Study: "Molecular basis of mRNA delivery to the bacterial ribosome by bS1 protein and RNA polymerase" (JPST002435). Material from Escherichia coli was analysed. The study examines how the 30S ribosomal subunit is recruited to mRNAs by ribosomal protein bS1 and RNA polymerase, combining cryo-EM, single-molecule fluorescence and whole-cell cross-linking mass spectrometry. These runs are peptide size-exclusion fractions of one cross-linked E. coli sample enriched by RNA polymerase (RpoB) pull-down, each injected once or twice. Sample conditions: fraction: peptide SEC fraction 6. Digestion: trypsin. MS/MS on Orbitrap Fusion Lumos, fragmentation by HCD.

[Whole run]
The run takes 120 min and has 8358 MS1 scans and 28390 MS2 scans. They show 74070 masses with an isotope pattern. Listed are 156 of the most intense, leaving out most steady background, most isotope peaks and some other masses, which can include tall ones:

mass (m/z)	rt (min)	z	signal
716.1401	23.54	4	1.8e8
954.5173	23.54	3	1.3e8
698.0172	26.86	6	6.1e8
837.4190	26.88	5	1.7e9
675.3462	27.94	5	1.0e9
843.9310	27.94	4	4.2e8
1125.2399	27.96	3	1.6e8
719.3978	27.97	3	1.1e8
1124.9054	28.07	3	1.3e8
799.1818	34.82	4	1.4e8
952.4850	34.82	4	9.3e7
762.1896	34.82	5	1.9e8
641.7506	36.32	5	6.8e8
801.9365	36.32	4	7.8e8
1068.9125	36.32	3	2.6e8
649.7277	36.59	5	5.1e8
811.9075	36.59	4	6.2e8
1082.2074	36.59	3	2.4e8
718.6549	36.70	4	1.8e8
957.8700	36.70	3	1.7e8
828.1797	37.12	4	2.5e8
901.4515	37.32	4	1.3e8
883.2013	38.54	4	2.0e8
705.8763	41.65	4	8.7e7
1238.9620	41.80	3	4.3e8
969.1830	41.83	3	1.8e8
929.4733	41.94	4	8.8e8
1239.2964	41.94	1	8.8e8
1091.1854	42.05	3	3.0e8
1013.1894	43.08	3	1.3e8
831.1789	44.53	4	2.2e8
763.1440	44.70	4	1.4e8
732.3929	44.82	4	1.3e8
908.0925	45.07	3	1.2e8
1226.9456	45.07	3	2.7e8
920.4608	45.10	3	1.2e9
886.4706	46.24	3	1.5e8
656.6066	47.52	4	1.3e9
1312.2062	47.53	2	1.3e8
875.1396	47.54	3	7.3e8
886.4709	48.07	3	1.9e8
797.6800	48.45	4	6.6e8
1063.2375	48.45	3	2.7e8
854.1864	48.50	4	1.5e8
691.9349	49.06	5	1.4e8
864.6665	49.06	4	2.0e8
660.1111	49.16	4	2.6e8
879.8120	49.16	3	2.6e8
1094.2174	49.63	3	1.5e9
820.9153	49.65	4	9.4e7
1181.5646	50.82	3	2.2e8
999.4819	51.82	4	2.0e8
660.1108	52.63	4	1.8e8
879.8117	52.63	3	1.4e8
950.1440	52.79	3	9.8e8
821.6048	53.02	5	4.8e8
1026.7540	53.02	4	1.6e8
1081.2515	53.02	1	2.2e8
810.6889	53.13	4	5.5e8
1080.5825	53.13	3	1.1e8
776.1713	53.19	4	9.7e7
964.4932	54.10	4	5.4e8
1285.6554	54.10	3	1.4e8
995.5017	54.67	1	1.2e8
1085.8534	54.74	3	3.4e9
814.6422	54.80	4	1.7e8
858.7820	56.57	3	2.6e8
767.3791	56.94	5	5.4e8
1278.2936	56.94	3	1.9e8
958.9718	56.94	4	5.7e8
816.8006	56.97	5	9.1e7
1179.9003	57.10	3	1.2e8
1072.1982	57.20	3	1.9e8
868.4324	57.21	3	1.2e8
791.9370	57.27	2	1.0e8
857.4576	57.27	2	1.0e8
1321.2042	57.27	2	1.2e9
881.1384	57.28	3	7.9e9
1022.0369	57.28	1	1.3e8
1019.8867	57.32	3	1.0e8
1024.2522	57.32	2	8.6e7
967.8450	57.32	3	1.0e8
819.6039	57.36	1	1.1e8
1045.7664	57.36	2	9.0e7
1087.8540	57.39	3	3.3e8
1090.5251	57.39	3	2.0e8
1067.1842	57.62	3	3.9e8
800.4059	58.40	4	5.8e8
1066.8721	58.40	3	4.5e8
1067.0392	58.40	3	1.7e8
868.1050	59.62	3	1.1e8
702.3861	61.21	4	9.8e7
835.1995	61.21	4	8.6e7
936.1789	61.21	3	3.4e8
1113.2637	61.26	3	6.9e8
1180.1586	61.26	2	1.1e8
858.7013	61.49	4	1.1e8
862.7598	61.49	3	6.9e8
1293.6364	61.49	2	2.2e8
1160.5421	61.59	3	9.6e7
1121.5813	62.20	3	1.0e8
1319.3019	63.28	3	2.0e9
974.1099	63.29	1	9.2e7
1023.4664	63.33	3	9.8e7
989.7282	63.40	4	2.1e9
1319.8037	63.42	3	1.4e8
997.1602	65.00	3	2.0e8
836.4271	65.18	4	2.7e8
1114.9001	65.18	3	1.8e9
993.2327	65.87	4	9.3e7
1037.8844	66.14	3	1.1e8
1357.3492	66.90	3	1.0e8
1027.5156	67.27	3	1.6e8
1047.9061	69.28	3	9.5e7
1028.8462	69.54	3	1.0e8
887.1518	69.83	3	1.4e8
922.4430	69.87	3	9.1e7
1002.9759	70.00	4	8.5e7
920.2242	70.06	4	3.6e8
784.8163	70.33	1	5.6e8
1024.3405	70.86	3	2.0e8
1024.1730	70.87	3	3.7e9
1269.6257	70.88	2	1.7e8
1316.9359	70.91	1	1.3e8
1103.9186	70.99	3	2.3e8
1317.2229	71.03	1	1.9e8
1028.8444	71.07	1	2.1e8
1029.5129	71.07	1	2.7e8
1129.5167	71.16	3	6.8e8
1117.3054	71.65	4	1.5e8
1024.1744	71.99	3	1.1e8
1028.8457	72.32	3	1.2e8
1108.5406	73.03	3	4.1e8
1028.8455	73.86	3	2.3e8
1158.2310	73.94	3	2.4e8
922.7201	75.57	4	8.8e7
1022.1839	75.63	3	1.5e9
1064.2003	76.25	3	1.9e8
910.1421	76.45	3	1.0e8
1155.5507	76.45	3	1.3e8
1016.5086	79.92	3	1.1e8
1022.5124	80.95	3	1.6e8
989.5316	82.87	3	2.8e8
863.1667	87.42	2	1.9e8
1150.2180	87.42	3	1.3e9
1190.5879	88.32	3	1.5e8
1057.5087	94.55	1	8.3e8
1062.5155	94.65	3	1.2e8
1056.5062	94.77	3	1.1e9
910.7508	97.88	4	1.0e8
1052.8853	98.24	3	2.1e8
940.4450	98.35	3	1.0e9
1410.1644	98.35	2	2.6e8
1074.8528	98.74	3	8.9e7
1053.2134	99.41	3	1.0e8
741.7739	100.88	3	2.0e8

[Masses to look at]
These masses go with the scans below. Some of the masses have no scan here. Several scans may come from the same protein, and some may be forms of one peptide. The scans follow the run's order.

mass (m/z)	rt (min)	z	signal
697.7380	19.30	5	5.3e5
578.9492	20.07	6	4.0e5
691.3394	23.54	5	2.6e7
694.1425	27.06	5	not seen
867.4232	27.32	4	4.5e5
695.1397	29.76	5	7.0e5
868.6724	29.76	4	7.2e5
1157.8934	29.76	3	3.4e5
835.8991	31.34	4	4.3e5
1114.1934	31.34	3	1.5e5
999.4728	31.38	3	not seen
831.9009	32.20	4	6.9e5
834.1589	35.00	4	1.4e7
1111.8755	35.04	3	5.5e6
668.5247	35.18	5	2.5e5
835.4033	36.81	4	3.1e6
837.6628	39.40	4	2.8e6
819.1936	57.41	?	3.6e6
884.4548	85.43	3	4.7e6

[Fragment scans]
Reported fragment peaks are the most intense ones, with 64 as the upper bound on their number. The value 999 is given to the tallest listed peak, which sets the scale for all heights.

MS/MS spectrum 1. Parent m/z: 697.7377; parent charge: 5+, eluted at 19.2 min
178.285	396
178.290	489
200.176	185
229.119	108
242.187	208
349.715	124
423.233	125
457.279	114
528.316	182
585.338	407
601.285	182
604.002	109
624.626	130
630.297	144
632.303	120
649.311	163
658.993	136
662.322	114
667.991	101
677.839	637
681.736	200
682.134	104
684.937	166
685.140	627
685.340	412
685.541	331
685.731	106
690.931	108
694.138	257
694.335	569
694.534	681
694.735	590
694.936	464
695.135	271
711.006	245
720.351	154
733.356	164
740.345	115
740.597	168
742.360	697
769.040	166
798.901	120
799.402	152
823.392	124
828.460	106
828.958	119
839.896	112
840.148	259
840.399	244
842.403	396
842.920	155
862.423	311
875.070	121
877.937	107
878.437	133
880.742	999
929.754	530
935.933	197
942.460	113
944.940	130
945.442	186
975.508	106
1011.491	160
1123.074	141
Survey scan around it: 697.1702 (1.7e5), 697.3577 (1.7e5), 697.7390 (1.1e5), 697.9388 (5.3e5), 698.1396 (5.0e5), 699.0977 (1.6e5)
Possible identities:
1) KTNLAGLM[Oxidation]DGYFHHEASIEGGQHLNVNVM[Oxidation]NR, near certain
Source protein: Formate acetyltransferase 1 (pflB, P09373)
Fragment ions:
- y(5), 649.311
- y(7), 862.423
- y(8), 975.508
- y(12)++, 677.839
- y(13)++, 742.360
- y(14)++, 798.901
- y(16)++, 877.937
- y(17)++, 942.460
- y(20)+++, 769.040
- y(21)+++, 823.392
- y(23)+++, 880.742
- y(24)+++, 929.754
- b(4), 457.279
- b(5), 528.316
- b(6), 585.338
- b(7)++, 349.715
- b(8)++, 423.233
- b(16)+++, 601.285
- b(17)++, 944.940
- b(17)+++, 630.297
- b(18)+++, 667.991
- b(19)+++, 711.006
- y(13)-H2O++, 733.356
- b(17)-H2O++, 935.933
- p-CH4SO^5, 684.937
- p-H2O^5, 694.138
- p-NH3^5, 694.335
- p-CH4SO^5 13C, 685.140
- p-CH4SO^5 13C2, 685.340
- p-CH4SO^5 13C3, 685.541
- p-NH3^5 13C, 694.534
- p-NH3^5 13C2, 694.735
- p-NH3^5 13C3, 694.936
- y(14)++ 13C, 799.402
- y(16)++ 13C, 878.437
- b(17)++ 13C, 945.442

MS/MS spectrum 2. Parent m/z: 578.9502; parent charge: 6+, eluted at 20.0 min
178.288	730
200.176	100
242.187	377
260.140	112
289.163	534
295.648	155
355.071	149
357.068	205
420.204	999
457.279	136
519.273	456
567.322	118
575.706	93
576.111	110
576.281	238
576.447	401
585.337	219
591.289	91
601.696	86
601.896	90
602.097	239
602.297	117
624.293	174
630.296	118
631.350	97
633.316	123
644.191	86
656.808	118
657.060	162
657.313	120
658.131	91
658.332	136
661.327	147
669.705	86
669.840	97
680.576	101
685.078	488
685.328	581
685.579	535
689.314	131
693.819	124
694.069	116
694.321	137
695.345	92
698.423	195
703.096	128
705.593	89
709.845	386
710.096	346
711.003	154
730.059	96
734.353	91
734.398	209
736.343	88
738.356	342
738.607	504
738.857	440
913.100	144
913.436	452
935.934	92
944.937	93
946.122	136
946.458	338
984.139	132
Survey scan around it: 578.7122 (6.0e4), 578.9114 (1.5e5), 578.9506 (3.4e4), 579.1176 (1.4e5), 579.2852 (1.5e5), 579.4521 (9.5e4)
Relative to scan 1, the neutral mass is about 15.99 Da lighter. Recurring here: scan 1's b(4), b(6), b(17)++, b(17)+++ and b(19)+++. Shifted by that mass, divided by the ion's charge: that scan's y(5) to 633.316, y(12)++ to 669.840.
Possible identities:
1) KTNLAGLM[Oxidation]DGYFHHEASIEGGQHLNVNVMNR, very likely
Source protein: Formate acetyltransferase 1 (pflB, P09373)
Fragment ions:
- y(2), 289.163
- y(3), 420.204
- y(4), 519.273
- y(4)++, 260.140
- y(5), 633.316
- y(12)++, 669.840
- b(4), 457.279
- b(6), 585.337
- b(7), 698.423
- b(17)++, 944.937
- b(17)+++, 630.296
- b(19)+++, 711.003
- b(25)+++, 913.100
- b(26)+++, 946.122
- b(27)+++, 984.139
- y(12)-NH3++, 661.327
- b(6)-H2O, 567.322
- b(17)-H2O++, 935.934
- p-NH3^6, 576.111
- p-NH3^6 13C, 576.281
- p-NH3^6 13C2, 576.447
- b(25)+++ 13C, 913.436
- b(26)+++ 13C, 946.458

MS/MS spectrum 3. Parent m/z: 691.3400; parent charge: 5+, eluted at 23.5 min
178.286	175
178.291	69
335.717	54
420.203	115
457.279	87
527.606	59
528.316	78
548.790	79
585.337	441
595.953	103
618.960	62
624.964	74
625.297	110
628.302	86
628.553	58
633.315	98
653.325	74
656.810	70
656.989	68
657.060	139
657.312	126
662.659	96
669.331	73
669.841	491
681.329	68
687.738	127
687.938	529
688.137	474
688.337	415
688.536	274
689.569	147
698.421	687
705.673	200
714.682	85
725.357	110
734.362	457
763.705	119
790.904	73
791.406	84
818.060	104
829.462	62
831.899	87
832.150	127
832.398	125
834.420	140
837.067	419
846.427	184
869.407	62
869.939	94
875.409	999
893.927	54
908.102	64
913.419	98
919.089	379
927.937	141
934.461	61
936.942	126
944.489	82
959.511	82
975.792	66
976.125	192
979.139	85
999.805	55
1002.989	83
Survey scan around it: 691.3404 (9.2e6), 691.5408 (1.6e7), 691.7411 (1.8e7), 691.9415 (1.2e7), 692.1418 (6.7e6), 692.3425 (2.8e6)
Against scan 2, this peptide measures about 15.99 Da lighter. Shared peaks include that scan's b(4), b(6), b(7), y(3), y(5) and y(12)++. Shifted by that mass, divided by the ion's charge: that scan's b(17)++ to 936.942, b(17)+++ to 624.964, b(19)+++ to 705.673.
Possible identities:
1) KTNLAGLMDGYFHHEASIEGGQHLNVNVMNR, near certain
Source protein: Formate acetyltransferase 1 (pflB, P09373)
Fragment ions:
- y(3), 420.203
- y(5), 633.315
- y(7), 846.427
- y(8), 959.511
- y(9)++, 548.790
- y(12)++, 669.841
- y(13)++, 734.362
- y(14)++, 790.904
- y(14)+++, 527.606
- y(15)++, 834.420
- y(16)++, 869.939
- y(17)++, 934.461
- y(18)++, 1002.989
- y(19)+++, 714.682
- y(20)+++, 763.705
- y(21)+++, 818.060
- y(22)+++, 837.067
- y(23)+++, 875.409
- y(24)+++, 919.089
- y(26)+++, 975.792
- b(4), 457.279
- b(5), 528.316
- b(6), 585.337
- b(7), 698.421
- b(8), 829.462
- b(9), 944.489
- b(16)+++, 595.953
- b(17)++, 936.942
- b(17)+++, 624.964
- b(18)+++, 662.659
- b(19)+++, 705.673
- y(13)-H2O++, 725.357
- b(17)-H2O++, 927.937
- p-H2O^5, 687.738
- p-NH3^5, 687.938
- b(17)+++ 13C, 625.297
- p-NH3^5 13C, 688.137
- p-NH3^5 13C2, 688.337
- p-NH3^5 13C3, 688.536
- y(14)++ 13C, 791.406
- y(26)+++ 13C, 976.125

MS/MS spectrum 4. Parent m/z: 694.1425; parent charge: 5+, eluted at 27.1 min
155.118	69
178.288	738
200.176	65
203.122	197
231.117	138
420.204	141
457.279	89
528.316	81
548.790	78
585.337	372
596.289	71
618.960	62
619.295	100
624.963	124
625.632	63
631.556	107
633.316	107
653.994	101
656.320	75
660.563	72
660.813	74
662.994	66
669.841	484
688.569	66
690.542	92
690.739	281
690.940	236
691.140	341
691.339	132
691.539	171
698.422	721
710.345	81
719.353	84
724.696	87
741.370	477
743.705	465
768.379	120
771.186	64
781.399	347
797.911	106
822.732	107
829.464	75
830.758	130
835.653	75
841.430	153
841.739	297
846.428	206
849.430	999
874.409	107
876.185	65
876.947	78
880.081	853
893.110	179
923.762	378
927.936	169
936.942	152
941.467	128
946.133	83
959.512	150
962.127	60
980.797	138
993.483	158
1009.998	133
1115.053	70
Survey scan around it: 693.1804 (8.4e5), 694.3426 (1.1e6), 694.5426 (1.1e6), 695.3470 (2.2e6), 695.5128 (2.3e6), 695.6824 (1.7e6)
Compared with scan 3, the neutral mass is about 14.01 Da heavier. The peaks in common include scan 3's b(17)++, b(17)+++, y(3), y(5), y(7), y(8), y(9)++ and y(12)++. Shifted by that mass, divided by the ion's charge: scan 3's b(19)+++ to 710.345, y(13)++ to 741.370, y(14)++ to 797.911, y(15)++ to 841.430, y(16)++ to 876.947.
Possible identities:
1) KTNLAGLMDGYFHHEASIE[Methyl]GGQHLNVNVMNR, very likely
Source protein: Formate acetyltransferase 1 (pflB, P09373)
Fragment ions:
- y(3), 420.204
- y(5), 633.316
- y(7), 846.428
- y(8), 959.512
- y(9)++, 548.790
- y(12)++, 669.841
- y(13)++, 741.370
- y(14)++, 797.911
- y(15)++, 841.430
- y(16)++, 876.947
- y(17)++, 941.467
- y(18)++, 1009.998
- y(19)+++, 719.353
- y(20)+++, 768.379
- y(21)+++, 822.732
- y(22)+++, 841.739
- y(23)+++, 880.081
- y(24)+++, 923.762
- b(4), 457.279
- b(5), 528.316
- b(6), 585.337
- b(7), 698.422
- b(8), 829.464
- b(12)++, 656.320
- b(17)++, 936.942
- b(17)+++, 624.963
- b(18)++, 993.483
- b(19)+++, 710.345
- b(17)-H2O++, 927.936
- p-H2O^5, 690.542
- p-NH3^5, 690.739
- int. VM-CO, 203.122
- int. VM, 231.117
- p-NH3^5 13C, 690.940
- p-NH3^5 13C2, 691.140
- p-NH3^5 13C3, 691.339

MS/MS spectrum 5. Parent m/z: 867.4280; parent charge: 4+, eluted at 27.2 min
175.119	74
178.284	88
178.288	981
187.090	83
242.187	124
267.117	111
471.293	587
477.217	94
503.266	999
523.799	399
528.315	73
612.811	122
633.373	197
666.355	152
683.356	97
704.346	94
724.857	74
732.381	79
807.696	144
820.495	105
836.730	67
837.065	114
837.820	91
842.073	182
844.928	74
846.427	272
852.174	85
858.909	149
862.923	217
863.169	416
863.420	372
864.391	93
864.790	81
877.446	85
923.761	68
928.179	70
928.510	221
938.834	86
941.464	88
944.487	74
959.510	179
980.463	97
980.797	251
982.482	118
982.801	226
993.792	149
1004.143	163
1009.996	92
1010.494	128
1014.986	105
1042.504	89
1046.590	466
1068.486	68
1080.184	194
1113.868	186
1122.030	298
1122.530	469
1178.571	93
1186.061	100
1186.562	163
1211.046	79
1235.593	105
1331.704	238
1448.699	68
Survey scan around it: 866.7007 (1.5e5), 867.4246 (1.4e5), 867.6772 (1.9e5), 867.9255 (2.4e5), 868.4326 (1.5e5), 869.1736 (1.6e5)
Possible identities:
1) KTNLAGLMDGYFHHEASIE[Methyl]GGQHLNVNVMNR, long shot
2) KTNLAGLMDGYFHHE[Methyl]ASIEGGQHLNVNVMNR, long shot
Too few site-determining ions to place the modification firmly.
Source protein: Formate acetyltransferase 1 (pflB, P09373), if the peptide is right
Fragment ions (best match):
- y(1), 175.119
- y(6), 732.381
- y(7), 846.427
- y(8), 959.510
- y(17)++, 941.464
- y(18)++, 1009.996
- y(24)+++, 923.761
- y(26)+++, 980.463
- y(27)+++, 1004.143
- b(5), 528.315
- b(9), 944.487
- b(13), 1448.699
- b(13)++, 724.857
- b(21)++, 1122.030
- b(22)++, 1186.061
- b(23)+++, 836.730
- p-H2O++++, 862.923
- p-NH3++++, 863.169
- b(23)+++ 13C, 837.065
- p-NH3++++ 13C, 863.420
- y(26)+++ 13C, 980.797
- y(18)++ 13C, 1010.494
- b(21)++ 13C, 1122.530
- b(22)++ 13C, 1186.562

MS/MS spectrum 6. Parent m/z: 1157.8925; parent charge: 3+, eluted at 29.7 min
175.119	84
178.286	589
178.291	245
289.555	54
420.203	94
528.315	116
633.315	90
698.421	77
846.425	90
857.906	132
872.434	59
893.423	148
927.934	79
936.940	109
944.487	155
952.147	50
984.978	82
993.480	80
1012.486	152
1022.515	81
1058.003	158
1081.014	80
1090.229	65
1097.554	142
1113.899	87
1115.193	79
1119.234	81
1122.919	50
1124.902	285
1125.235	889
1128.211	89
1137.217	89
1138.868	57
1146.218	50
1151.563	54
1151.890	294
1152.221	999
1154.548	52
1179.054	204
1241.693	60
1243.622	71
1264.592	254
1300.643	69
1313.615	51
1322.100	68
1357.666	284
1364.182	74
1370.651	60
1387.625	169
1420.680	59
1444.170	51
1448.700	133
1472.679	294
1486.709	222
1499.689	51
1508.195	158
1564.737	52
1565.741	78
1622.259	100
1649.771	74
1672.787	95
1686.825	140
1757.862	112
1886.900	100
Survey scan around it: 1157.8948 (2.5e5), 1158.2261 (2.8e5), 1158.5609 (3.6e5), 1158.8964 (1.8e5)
Possible identities:
1) KTNLAGLMDGYFHHEASIEGGQH[Oxidation]LNVNVMNR as its M+3 isotope, very likely
Source protein: Formate acetyltransferase 1 (pflB, P09373)
Fragment ions:
- y(1), 175.119
- y(3), 420.203
- y(5), 633.315
- y(7), 846.425
- b(5), 528.315
- b(7), 698.421
- b(9), 944.487
- b(13), 1448.700
- b(15)++, 857.906
- b(16)++, 893.423
- b(17)++, 936.940
- b(18)++, 993.480
- b(19)++, 1058.003
- b(22)++, 1179.054
- b(17)-H2O++, 927.934
- b(18)-NH3++, 984.978

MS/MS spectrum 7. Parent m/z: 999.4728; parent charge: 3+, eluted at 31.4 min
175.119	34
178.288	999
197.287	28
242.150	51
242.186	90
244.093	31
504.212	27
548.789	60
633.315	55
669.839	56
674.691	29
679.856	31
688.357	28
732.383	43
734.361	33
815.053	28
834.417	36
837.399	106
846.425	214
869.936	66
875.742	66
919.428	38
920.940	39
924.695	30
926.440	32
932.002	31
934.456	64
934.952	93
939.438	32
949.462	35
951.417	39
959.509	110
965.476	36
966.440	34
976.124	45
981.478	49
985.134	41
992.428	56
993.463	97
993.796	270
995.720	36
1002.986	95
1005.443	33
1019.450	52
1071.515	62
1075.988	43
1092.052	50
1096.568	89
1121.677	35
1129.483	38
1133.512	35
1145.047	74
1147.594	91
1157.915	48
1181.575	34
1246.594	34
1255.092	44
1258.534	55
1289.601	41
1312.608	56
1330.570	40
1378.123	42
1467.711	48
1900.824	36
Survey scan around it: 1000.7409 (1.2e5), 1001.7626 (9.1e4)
Relative to scan 3, this peptide measures about 456.27 Da lighter. Recurring here: scan 3's y(8), y(9)++, y(12)++, y(13)++, y(15)++, y(16)++, y(17)++ and y(18)++. Moved by the same mass: that scan's b(7) to 242.150 (b(3) here).
Possible identities:
1) AGLMDGYFHHEASIEGGQHLNVNVMNR, near certain
Source protein: Formate acetyltransferase 1 (pflB, P09373)
Fragment ions:
- y(1), 175.119
- y(5), 633.315
- y(6), 732.383
- y(7), 846.425
- y(8), 959.509
- y(9), 1096.568
- y(9)++, 548.789
- y(12)++, 669.839
- y(13), 1467.711
- y(13)++, 734.361
- y(15)++, 834.417
- y(16)++, 869.936
- y(17)++, 934.456
- y(18)++, 1002.986
- y(19)++, 1071.515
- y(20)++, 1145.047
- y(22)++, 1255.092
- y(23)++, 1312.608
- y(24)++, 1378.123
- b(3), 242.150
- b(9), 992.428
- b(10), 1129.483
- b(11), 1258.534
- b(18), 1900.824
- b(19)++, 1019.450
- b(20)++, 1075.988
- p-H2O+++, 993.463
- p-NH3+++, 993.796
- int. EGG, 244.093
- y(17)++ 13C, 934.952

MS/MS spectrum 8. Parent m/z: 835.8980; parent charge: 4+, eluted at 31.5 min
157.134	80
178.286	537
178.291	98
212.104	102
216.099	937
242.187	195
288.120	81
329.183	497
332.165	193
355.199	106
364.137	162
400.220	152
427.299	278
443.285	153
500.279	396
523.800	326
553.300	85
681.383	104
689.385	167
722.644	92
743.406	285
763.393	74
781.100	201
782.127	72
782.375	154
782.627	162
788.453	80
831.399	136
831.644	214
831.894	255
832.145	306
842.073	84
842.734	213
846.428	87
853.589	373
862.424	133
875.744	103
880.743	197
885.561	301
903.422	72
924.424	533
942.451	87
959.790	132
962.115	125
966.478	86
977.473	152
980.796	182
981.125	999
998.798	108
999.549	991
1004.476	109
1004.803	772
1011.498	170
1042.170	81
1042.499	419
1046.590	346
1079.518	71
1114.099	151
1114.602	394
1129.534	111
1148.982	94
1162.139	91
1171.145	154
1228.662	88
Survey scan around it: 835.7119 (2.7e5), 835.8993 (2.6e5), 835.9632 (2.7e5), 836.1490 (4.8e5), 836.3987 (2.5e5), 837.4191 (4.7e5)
Compared with scan 1, this peptide measures about 144.09 Da lighter. The peaks in common include that scan's y(7), y(17)++ and y(23)+++.
Possible identities:
1) TNLAGLMDGYFHHEASIEGGQHLNVNVM[Oxidation]NR, very likely
Source protein: Formate acetyltransferase 1 (pflB, P09373)
Fragment ions:
- y(7), 862.424
- y(17)++, 942.451
- y(19)++, 1079.518
- y(23)+++, 880.743
- y(24)+++, 924.424
- y(25)+++, 962.115
- y(26)+++, 981.125
- y(27)+++, 1004.803
- y(28)+++, 1042.499
- y(28)++++, 782.127
- b(2), 216.099
- b(3), 329.183
- b(4), 400.220
- b(6)-NH3, 553.300
- p-H2O++++, 831.399
- p-NH3++++, 831.644
- int. EAS, 288.120
- y(28)++++ 13C, 782.375
- y(28)++++ 13C2, 782.627
- p-NH3++++ 13C, 831.894
- p-NH3++++ 13C2, 832.145

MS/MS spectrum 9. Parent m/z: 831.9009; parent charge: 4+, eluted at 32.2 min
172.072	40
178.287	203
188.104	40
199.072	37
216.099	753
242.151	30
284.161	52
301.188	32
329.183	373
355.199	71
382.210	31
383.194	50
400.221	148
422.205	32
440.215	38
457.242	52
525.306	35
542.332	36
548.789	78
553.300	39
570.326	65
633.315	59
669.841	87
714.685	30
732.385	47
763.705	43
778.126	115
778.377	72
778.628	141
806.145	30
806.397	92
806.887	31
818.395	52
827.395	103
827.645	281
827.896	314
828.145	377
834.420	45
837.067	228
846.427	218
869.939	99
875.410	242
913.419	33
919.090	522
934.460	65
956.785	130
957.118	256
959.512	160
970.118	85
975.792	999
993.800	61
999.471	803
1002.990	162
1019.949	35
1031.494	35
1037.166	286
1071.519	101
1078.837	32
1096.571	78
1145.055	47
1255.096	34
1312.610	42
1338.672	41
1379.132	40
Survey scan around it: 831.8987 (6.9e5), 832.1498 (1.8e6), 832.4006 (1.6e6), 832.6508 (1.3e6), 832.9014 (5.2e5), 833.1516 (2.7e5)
Against scan 8, this peptide measures about 15.99 Da lighter. Shared peaks include that scan's b(2), b(3) and b(4). Moved by the same mass, divided by the ion's charge: scan 8's y(7) to 846.427, y(17)++ to 934.460, y(19)++ to 1071.519, y(23)+++ to 875.410, y(24)+++ to 919.090.
Possible identities:
1) TNLAGLMDGYFHHEASIEGGQHLNVNVMNR, near certain
Source protein: Formate acetyltransferase 1 (pflB, P09373)
Fragment ions:
- y(5), 633.315
- y(6), 732.385
- y(7), 846.427
- y(8), 959.512
- y(9), 1096.571
- y(9)++, 548.789
- y(12), 1338.672
- y(12)++, 669.841
- y(15)++, 834.420
- y(16)++, 869.939
- y(17)++, 934.460
- y(18)++, 1002.990
- y(19)++, 1071.519
- y(19)+++, 714.685
- y(20)++, 1145.055
- y(20)+++, 763.705
- y(22)++, 1255.096
- y(22)+++, 837.067
- y(23)++, 1312.610
- y(23)+++, 875.410
- y(24)+++, 919.090
- y(25)+++, 956.785
- y(26)+++, 975.792
- y(27)+++, 999.471
- y(28)+++, 1037.166
- y(28)++++, 778.126
- b(2), 216.099
- b(3), 329.183
- b(4), 400.221
- b(5), 457.242
- b(6), 570.326
- b(2)-NH3, 199.072
- b(4)-H2O, 382.210
- b(4)-NH3, 383.194
- b(5)-NH3, 440.215
- b(6)-NH3, 553.300
- a(2), 188.104
- a(3), 301.188
- a(6), 542.332
- p-H2O++++, 827.395
- p-NH3++++, 827.645
- int. LAG, 242.151
- y(28)++++ 13C, 778.377
- y(28)++++ 13C2, 778.628
- p-NH3++++ 13C, 827.896
- p-NH3++++ 13C2, 828.145
- y(25)+++ 13C, 957.118

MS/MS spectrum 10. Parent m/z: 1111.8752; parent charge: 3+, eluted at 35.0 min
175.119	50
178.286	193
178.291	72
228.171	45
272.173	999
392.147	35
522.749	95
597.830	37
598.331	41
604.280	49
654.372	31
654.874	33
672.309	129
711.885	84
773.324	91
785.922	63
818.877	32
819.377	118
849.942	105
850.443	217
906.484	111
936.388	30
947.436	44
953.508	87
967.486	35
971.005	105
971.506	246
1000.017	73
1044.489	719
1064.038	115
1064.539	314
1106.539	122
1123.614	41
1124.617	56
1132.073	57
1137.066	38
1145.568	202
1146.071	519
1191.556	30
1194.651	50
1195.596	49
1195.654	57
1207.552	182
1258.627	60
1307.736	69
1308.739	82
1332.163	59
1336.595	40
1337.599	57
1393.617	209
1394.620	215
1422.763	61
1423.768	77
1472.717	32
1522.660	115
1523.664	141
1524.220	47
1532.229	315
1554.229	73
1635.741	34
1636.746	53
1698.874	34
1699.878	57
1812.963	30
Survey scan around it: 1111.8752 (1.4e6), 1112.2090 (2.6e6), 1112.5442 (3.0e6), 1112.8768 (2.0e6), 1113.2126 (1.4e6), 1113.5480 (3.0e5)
Possible identities:
1) VKPIRDEDGLAIDFEIEGEYPQFGNNDPR, near certain
Source protein: Formate acetyltransferase 1 (pflB, P09373)
Fragment ions:
- y(1), 175.119
- y(2), 272.173
- y(6), 672.309
- y(7), 819.377
- y(8), 947.436
- y(9), 1044.489
- y(9)++, 522.749
- y(10), 1207.552
- y(10)++, 604.280
- y(11), 1336.595
- y(12), 1393.617
- y(13), 1522.660
- y(14), 1635.741
- b(2), 228.171
- b(8), 953.508
- b(10), 1123.614
- b(11), 1194.651
- b(11)++, 597.830
- b(12), 1307.736
- b(12)++, 654.372
- b(13), 1422.763
- b(13)++, 711.885
- b(15), 1698.874
- b(15)++, 849.942
- b(16)++, 906.484
- b(17)++, 971.005
- b(19)++, 1064.038
- b(20)++, 1145.568
- b(20)-NH3++, 1137.066
- int. DFE, 392.147
- b(11)++ 13C, 598.331
- b(12)++ 13C, 654.874
- b(10) 13C, 1124.617
- b(20)++ 13C, 1146.071
- b(11) 13C, 1195.654
- b(12) 13C, 1308.739
- y(11) 13C, 1337.599
- y(12) 13C, 1394.620
- b(13) 13C, 1423.768
- y(13) 13C, 1523.664
- y(14) 13C, 1636.746
- b(15) 13C, 1699.878

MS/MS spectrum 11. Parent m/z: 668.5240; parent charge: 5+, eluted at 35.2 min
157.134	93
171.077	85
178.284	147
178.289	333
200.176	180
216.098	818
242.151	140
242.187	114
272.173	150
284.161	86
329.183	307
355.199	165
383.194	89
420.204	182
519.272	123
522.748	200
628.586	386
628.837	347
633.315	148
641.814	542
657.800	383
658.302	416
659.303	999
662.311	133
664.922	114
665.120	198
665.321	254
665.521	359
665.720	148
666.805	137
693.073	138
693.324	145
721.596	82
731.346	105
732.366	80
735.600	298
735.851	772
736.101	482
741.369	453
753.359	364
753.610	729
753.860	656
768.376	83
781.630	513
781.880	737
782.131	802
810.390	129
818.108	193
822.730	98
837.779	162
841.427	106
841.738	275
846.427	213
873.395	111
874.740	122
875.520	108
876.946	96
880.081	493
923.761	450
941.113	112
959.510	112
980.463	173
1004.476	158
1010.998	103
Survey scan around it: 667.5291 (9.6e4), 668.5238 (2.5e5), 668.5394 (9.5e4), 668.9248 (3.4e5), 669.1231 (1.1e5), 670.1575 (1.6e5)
Compared with scan 9, this peptide measures about 14.01 Da heavier. Recurring here: scan 9's b(2), b(3), y(5), y(7) and y(8). Moved by the same mass, divided by the ion's charge: scan 9's y(15)++ to 841.427, y(16)++ to 876.946, y(20)+++ to 768.376, y(22)+++ to 841.738, y(23)+++ to 880.081.
Possible identities:
1) TNLAGLMDGYFHHEASIE[Methyl]GGQHLNVNVMNR, likely
Source protein: Formate acetyltransferase 1 (pflB, P09373), if the peptide is right
Fragment ions:
- y(3), 420.204
- y(4), 519.272
- y(5), 633.315
- y(7), 846.427
- y(8), 959.510
- y(13)++, 741.369
- y(15)++, 841.427
- y(16)++, 876.946
- y(20)+++, 768.376
- y(21)+++, 822.730
- y(22)+++, 841.738
- y(23)+++, 880.081
- y(24)+++, 923.761
- y(26)+++, 980.463
- b(2), 216.098
- b(3), 329.183
- y(13)-H2O++, 732.366
- b(4)-NH3, 383.194
- p-H2O^5, 664.922
- p-NH3^5, 665.120
- int. LAG, 242.151
- p-NH3^5 13C, 665.321
- p-NH3^5 13C2, 665.521
- p-NH3^5 13C3, 665.720

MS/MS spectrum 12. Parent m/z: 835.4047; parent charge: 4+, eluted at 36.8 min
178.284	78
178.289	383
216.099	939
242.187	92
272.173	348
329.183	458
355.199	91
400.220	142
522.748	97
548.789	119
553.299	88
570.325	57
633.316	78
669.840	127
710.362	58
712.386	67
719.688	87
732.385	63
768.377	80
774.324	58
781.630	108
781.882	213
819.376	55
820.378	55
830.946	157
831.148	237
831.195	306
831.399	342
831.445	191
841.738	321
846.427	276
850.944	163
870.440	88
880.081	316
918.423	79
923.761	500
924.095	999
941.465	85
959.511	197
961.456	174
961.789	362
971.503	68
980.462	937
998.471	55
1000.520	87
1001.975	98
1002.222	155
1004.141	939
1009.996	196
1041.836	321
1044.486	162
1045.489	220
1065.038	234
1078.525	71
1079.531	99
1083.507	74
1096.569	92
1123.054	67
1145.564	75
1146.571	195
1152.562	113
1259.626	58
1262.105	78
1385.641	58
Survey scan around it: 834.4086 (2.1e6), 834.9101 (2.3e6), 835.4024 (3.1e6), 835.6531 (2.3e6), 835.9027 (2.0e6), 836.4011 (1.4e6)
Possible identities:
1) TNLAGLMDGYFHHEASIE[Methyl]GGQHLNVNVMNR, toss-up
2) TNLAGLMDGYFHHE[Methyl]ASIEGGQHLNVNVMNR, toss-up
Too few site-determining ions to place the modification firmly.
Source protein: Formate acetyltransferase 1 (pflB, P09373)
Fragment ions (best match):
- y(5), 633.316
- y(6), 732.385
- y(7), 846.427
- y(8), 959.511
- y(9), 1096.569
- y(9)++, 548.789
- y(12)++, 669.840
- y(17)++, 941.465
- y(18)++, 1009.996
- y(19)++, 1078.525
- y(20)+++, 768.377
- y(22)++, 1262.105
- y(22)+++, 841.738
- y(23)+++, 880.081
- y(24)+++, 923.761
- y(25)+++, 961.456
- y(26)+++, 980.462
- y(27)+++, 1004.141
- y(28)+++, 1041.836
- y(28)++++, 781.630
- b(2), 216.099
- b(3), 329.183
- b(4), 400.220
- b(6), 570.325
- b(6)-NH3, 553.299
- b(15)-H2O++, 820.378
- p-NH3++++, 831.148
- y(28)++++ 13C, 781.882
- p-NH3++++ 13C, 831.399
- y(24)+++ 13C, 924.095
- y(25)+++ 13C, 961.789

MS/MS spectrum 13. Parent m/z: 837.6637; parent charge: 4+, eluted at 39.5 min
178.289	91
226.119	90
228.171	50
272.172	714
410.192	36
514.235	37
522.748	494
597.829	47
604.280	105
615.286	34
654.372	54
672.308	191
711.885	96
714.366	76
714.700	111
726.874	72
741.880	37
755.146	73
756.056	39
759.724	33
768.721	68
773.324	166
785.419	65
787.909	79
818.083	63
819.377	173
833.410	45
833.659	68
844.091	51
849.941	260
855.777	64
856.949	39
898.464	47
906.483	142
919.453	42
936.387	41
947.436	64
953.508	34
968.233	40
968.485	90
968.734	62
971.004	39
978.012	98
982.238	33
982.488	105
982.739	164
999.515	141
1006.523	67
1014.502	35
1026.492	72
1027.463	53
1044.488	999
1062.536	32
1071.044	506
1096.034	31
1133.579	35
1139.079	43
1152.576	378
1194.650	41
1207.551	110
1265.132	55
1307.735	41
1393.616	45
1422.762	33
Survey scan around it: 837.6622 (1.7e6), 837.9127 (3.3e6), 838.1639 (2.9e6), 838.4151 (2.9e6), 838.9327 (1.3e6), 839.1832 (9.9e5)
Against scan 10, this peptide measures about 14.02 Da heavier. Shared peaks include scan 10's y(6), y(7), y(8), y(9), y(9)++, y(10), y(10)++ and y(12). Shifted by that mass, divided by the ion's charge: that scan's b(17)++ to 978.012, b(19)++ to 1071.044, b(20)++ to 1152.576.
Possible identities:
1) VKPIRDEDGLAIDFEIE[Methyl]GEYPQFGNNDPR, likely
2) VKPIRDEDGLAIDFEIEGE[Methyl]YPQFGNNDPR, long shot
Too few site-determining ions to place the modification firmly.
Source protein: Formate acetyltransferase 1 (pflB, P09373)
Fragment ions (best match):
- y(2), 272.172
- y(5), 615.286
- y(6), 672.308
- y(7), 819.377
- y(7)++, 410.192
- y(8), 947.436
- y(9), 1044.488
- y(9)++, 522.748
- y(10), 1207.551
- y(10)++, 604.280
- y(12), 1393.616
- b(2), 228.171
- b(8), 953.508
- b(11), 1194.650
- b(11)++, 597.829
- b(12), 1307.735
- b(12)++, 654.372
- b(13), 1422.762
- b(13)++, 711.885
- b(14)++, 785.419
- b(15)++, 849.941
- b(16)++, 906.483
- b(17)++, 978.012
- b(18)++, 1006.523
- b(19)++, 1071.044
- b(19)+++, 714.366
- b(20)++, 1152.576
- b(20)+++, 768.721
- b(22)++, 1265.132
- y(9)-NH3, 1027.463
- y(9)-NH3++, 514.235
- b(19)-NH3++, 1062.536
- p-NH3++++, 833.410
- int. PQ, 226.119
- b(19)+++ 13C, 714.700
- p-NH3++++ 13C, 833.659

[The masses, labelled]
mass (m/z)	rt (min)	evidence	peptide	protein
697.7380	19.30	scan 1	KTNLAGLM[Oxidation]DGYFHHEASIEGGQHLNVNVM[Oxidation]NR	pflB
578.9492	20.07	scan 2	KTNLAGLM[Oxidation]DGYFHHEASIEGGQHLNVNVMNR	pflB
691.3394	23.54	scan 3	KTNLAGLMDGYFHHEASIEGGQHLNVNVMNR	pflB
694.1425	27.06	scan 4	KTNLAGLMDGYFHHEASIE[Methyl]GGQHLNVNVMNR	pflB
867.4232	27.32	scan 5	KTNLAGLMDGYFHHEASIE[Methyl]GGQHLNVNVMNR (only a guess)	pflB, if the peptide is right
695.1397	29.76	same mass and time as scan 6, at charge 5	KTNLAGLMDGYFHHEASIEGGQH[Oxidation]LNVNVMNR as its M+3 isotope	pflB
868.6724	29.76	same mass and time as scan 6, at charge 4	KTNLAGLMDGYFHHEASIEGGQH[Oxidation]LNVNVMNR as its M+3 isotope	pflB
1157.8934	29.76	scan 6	KTNLAGLMDGYFHHEASIEGGQH[Oxidation]LNVNVMNR as its M+3 isotope	pflB
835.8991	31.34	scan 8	TNLAGLMDGYFHHEASIEGGQHLNVNVM[Oxidation]NR	pflB
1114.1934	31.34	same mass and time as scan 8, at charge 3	TNLAGLMDGYFHHEASIEGGQHLNVNVM[Oxidation]NR	pflB
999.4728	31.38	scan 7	AGLMDGYFHHEASIEGGQHLNVNVMNR	pflB
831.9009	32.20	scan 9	TNLAGLMDGYFHHEASIEGGQHLNVNVMNR	pflB
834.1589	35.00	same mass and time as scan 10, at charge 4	VKPIRDEDGLAIDFEIEGEYPQFGNNDPR	pflB
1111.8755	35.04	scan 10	VKPIRDEDGLAIDFEIEGEYPQFGNNDPR	pflB
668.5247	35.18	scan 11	TNLAGLMDGYFHHEASIE[Methyl]GGQHLNVNVMNR (uncertain)	pflB, if the peptide is right
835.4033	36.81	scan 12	TNLAGLMDGYFHHEASIE[Methyl]GGQHLNVNVMNR (site uncertain)	pflB
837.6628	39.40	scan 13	VKPIRDEDGLAIDFEIE[Methyl]GEYPQFGNNDPR (site uncertain)	pflB
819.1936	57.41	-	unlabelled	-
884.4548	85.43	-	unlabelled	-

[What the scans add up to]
- Scans 1, 2, 3, 4, 6, 7, 8, 9, 10, 12 and 13: 4 peptides of Formate acetyltransferase 1 (pflB, P09373). These scans cover residues 545-573 and 683-713 of its 760 residues. Scans 5 and 11 may belong here too.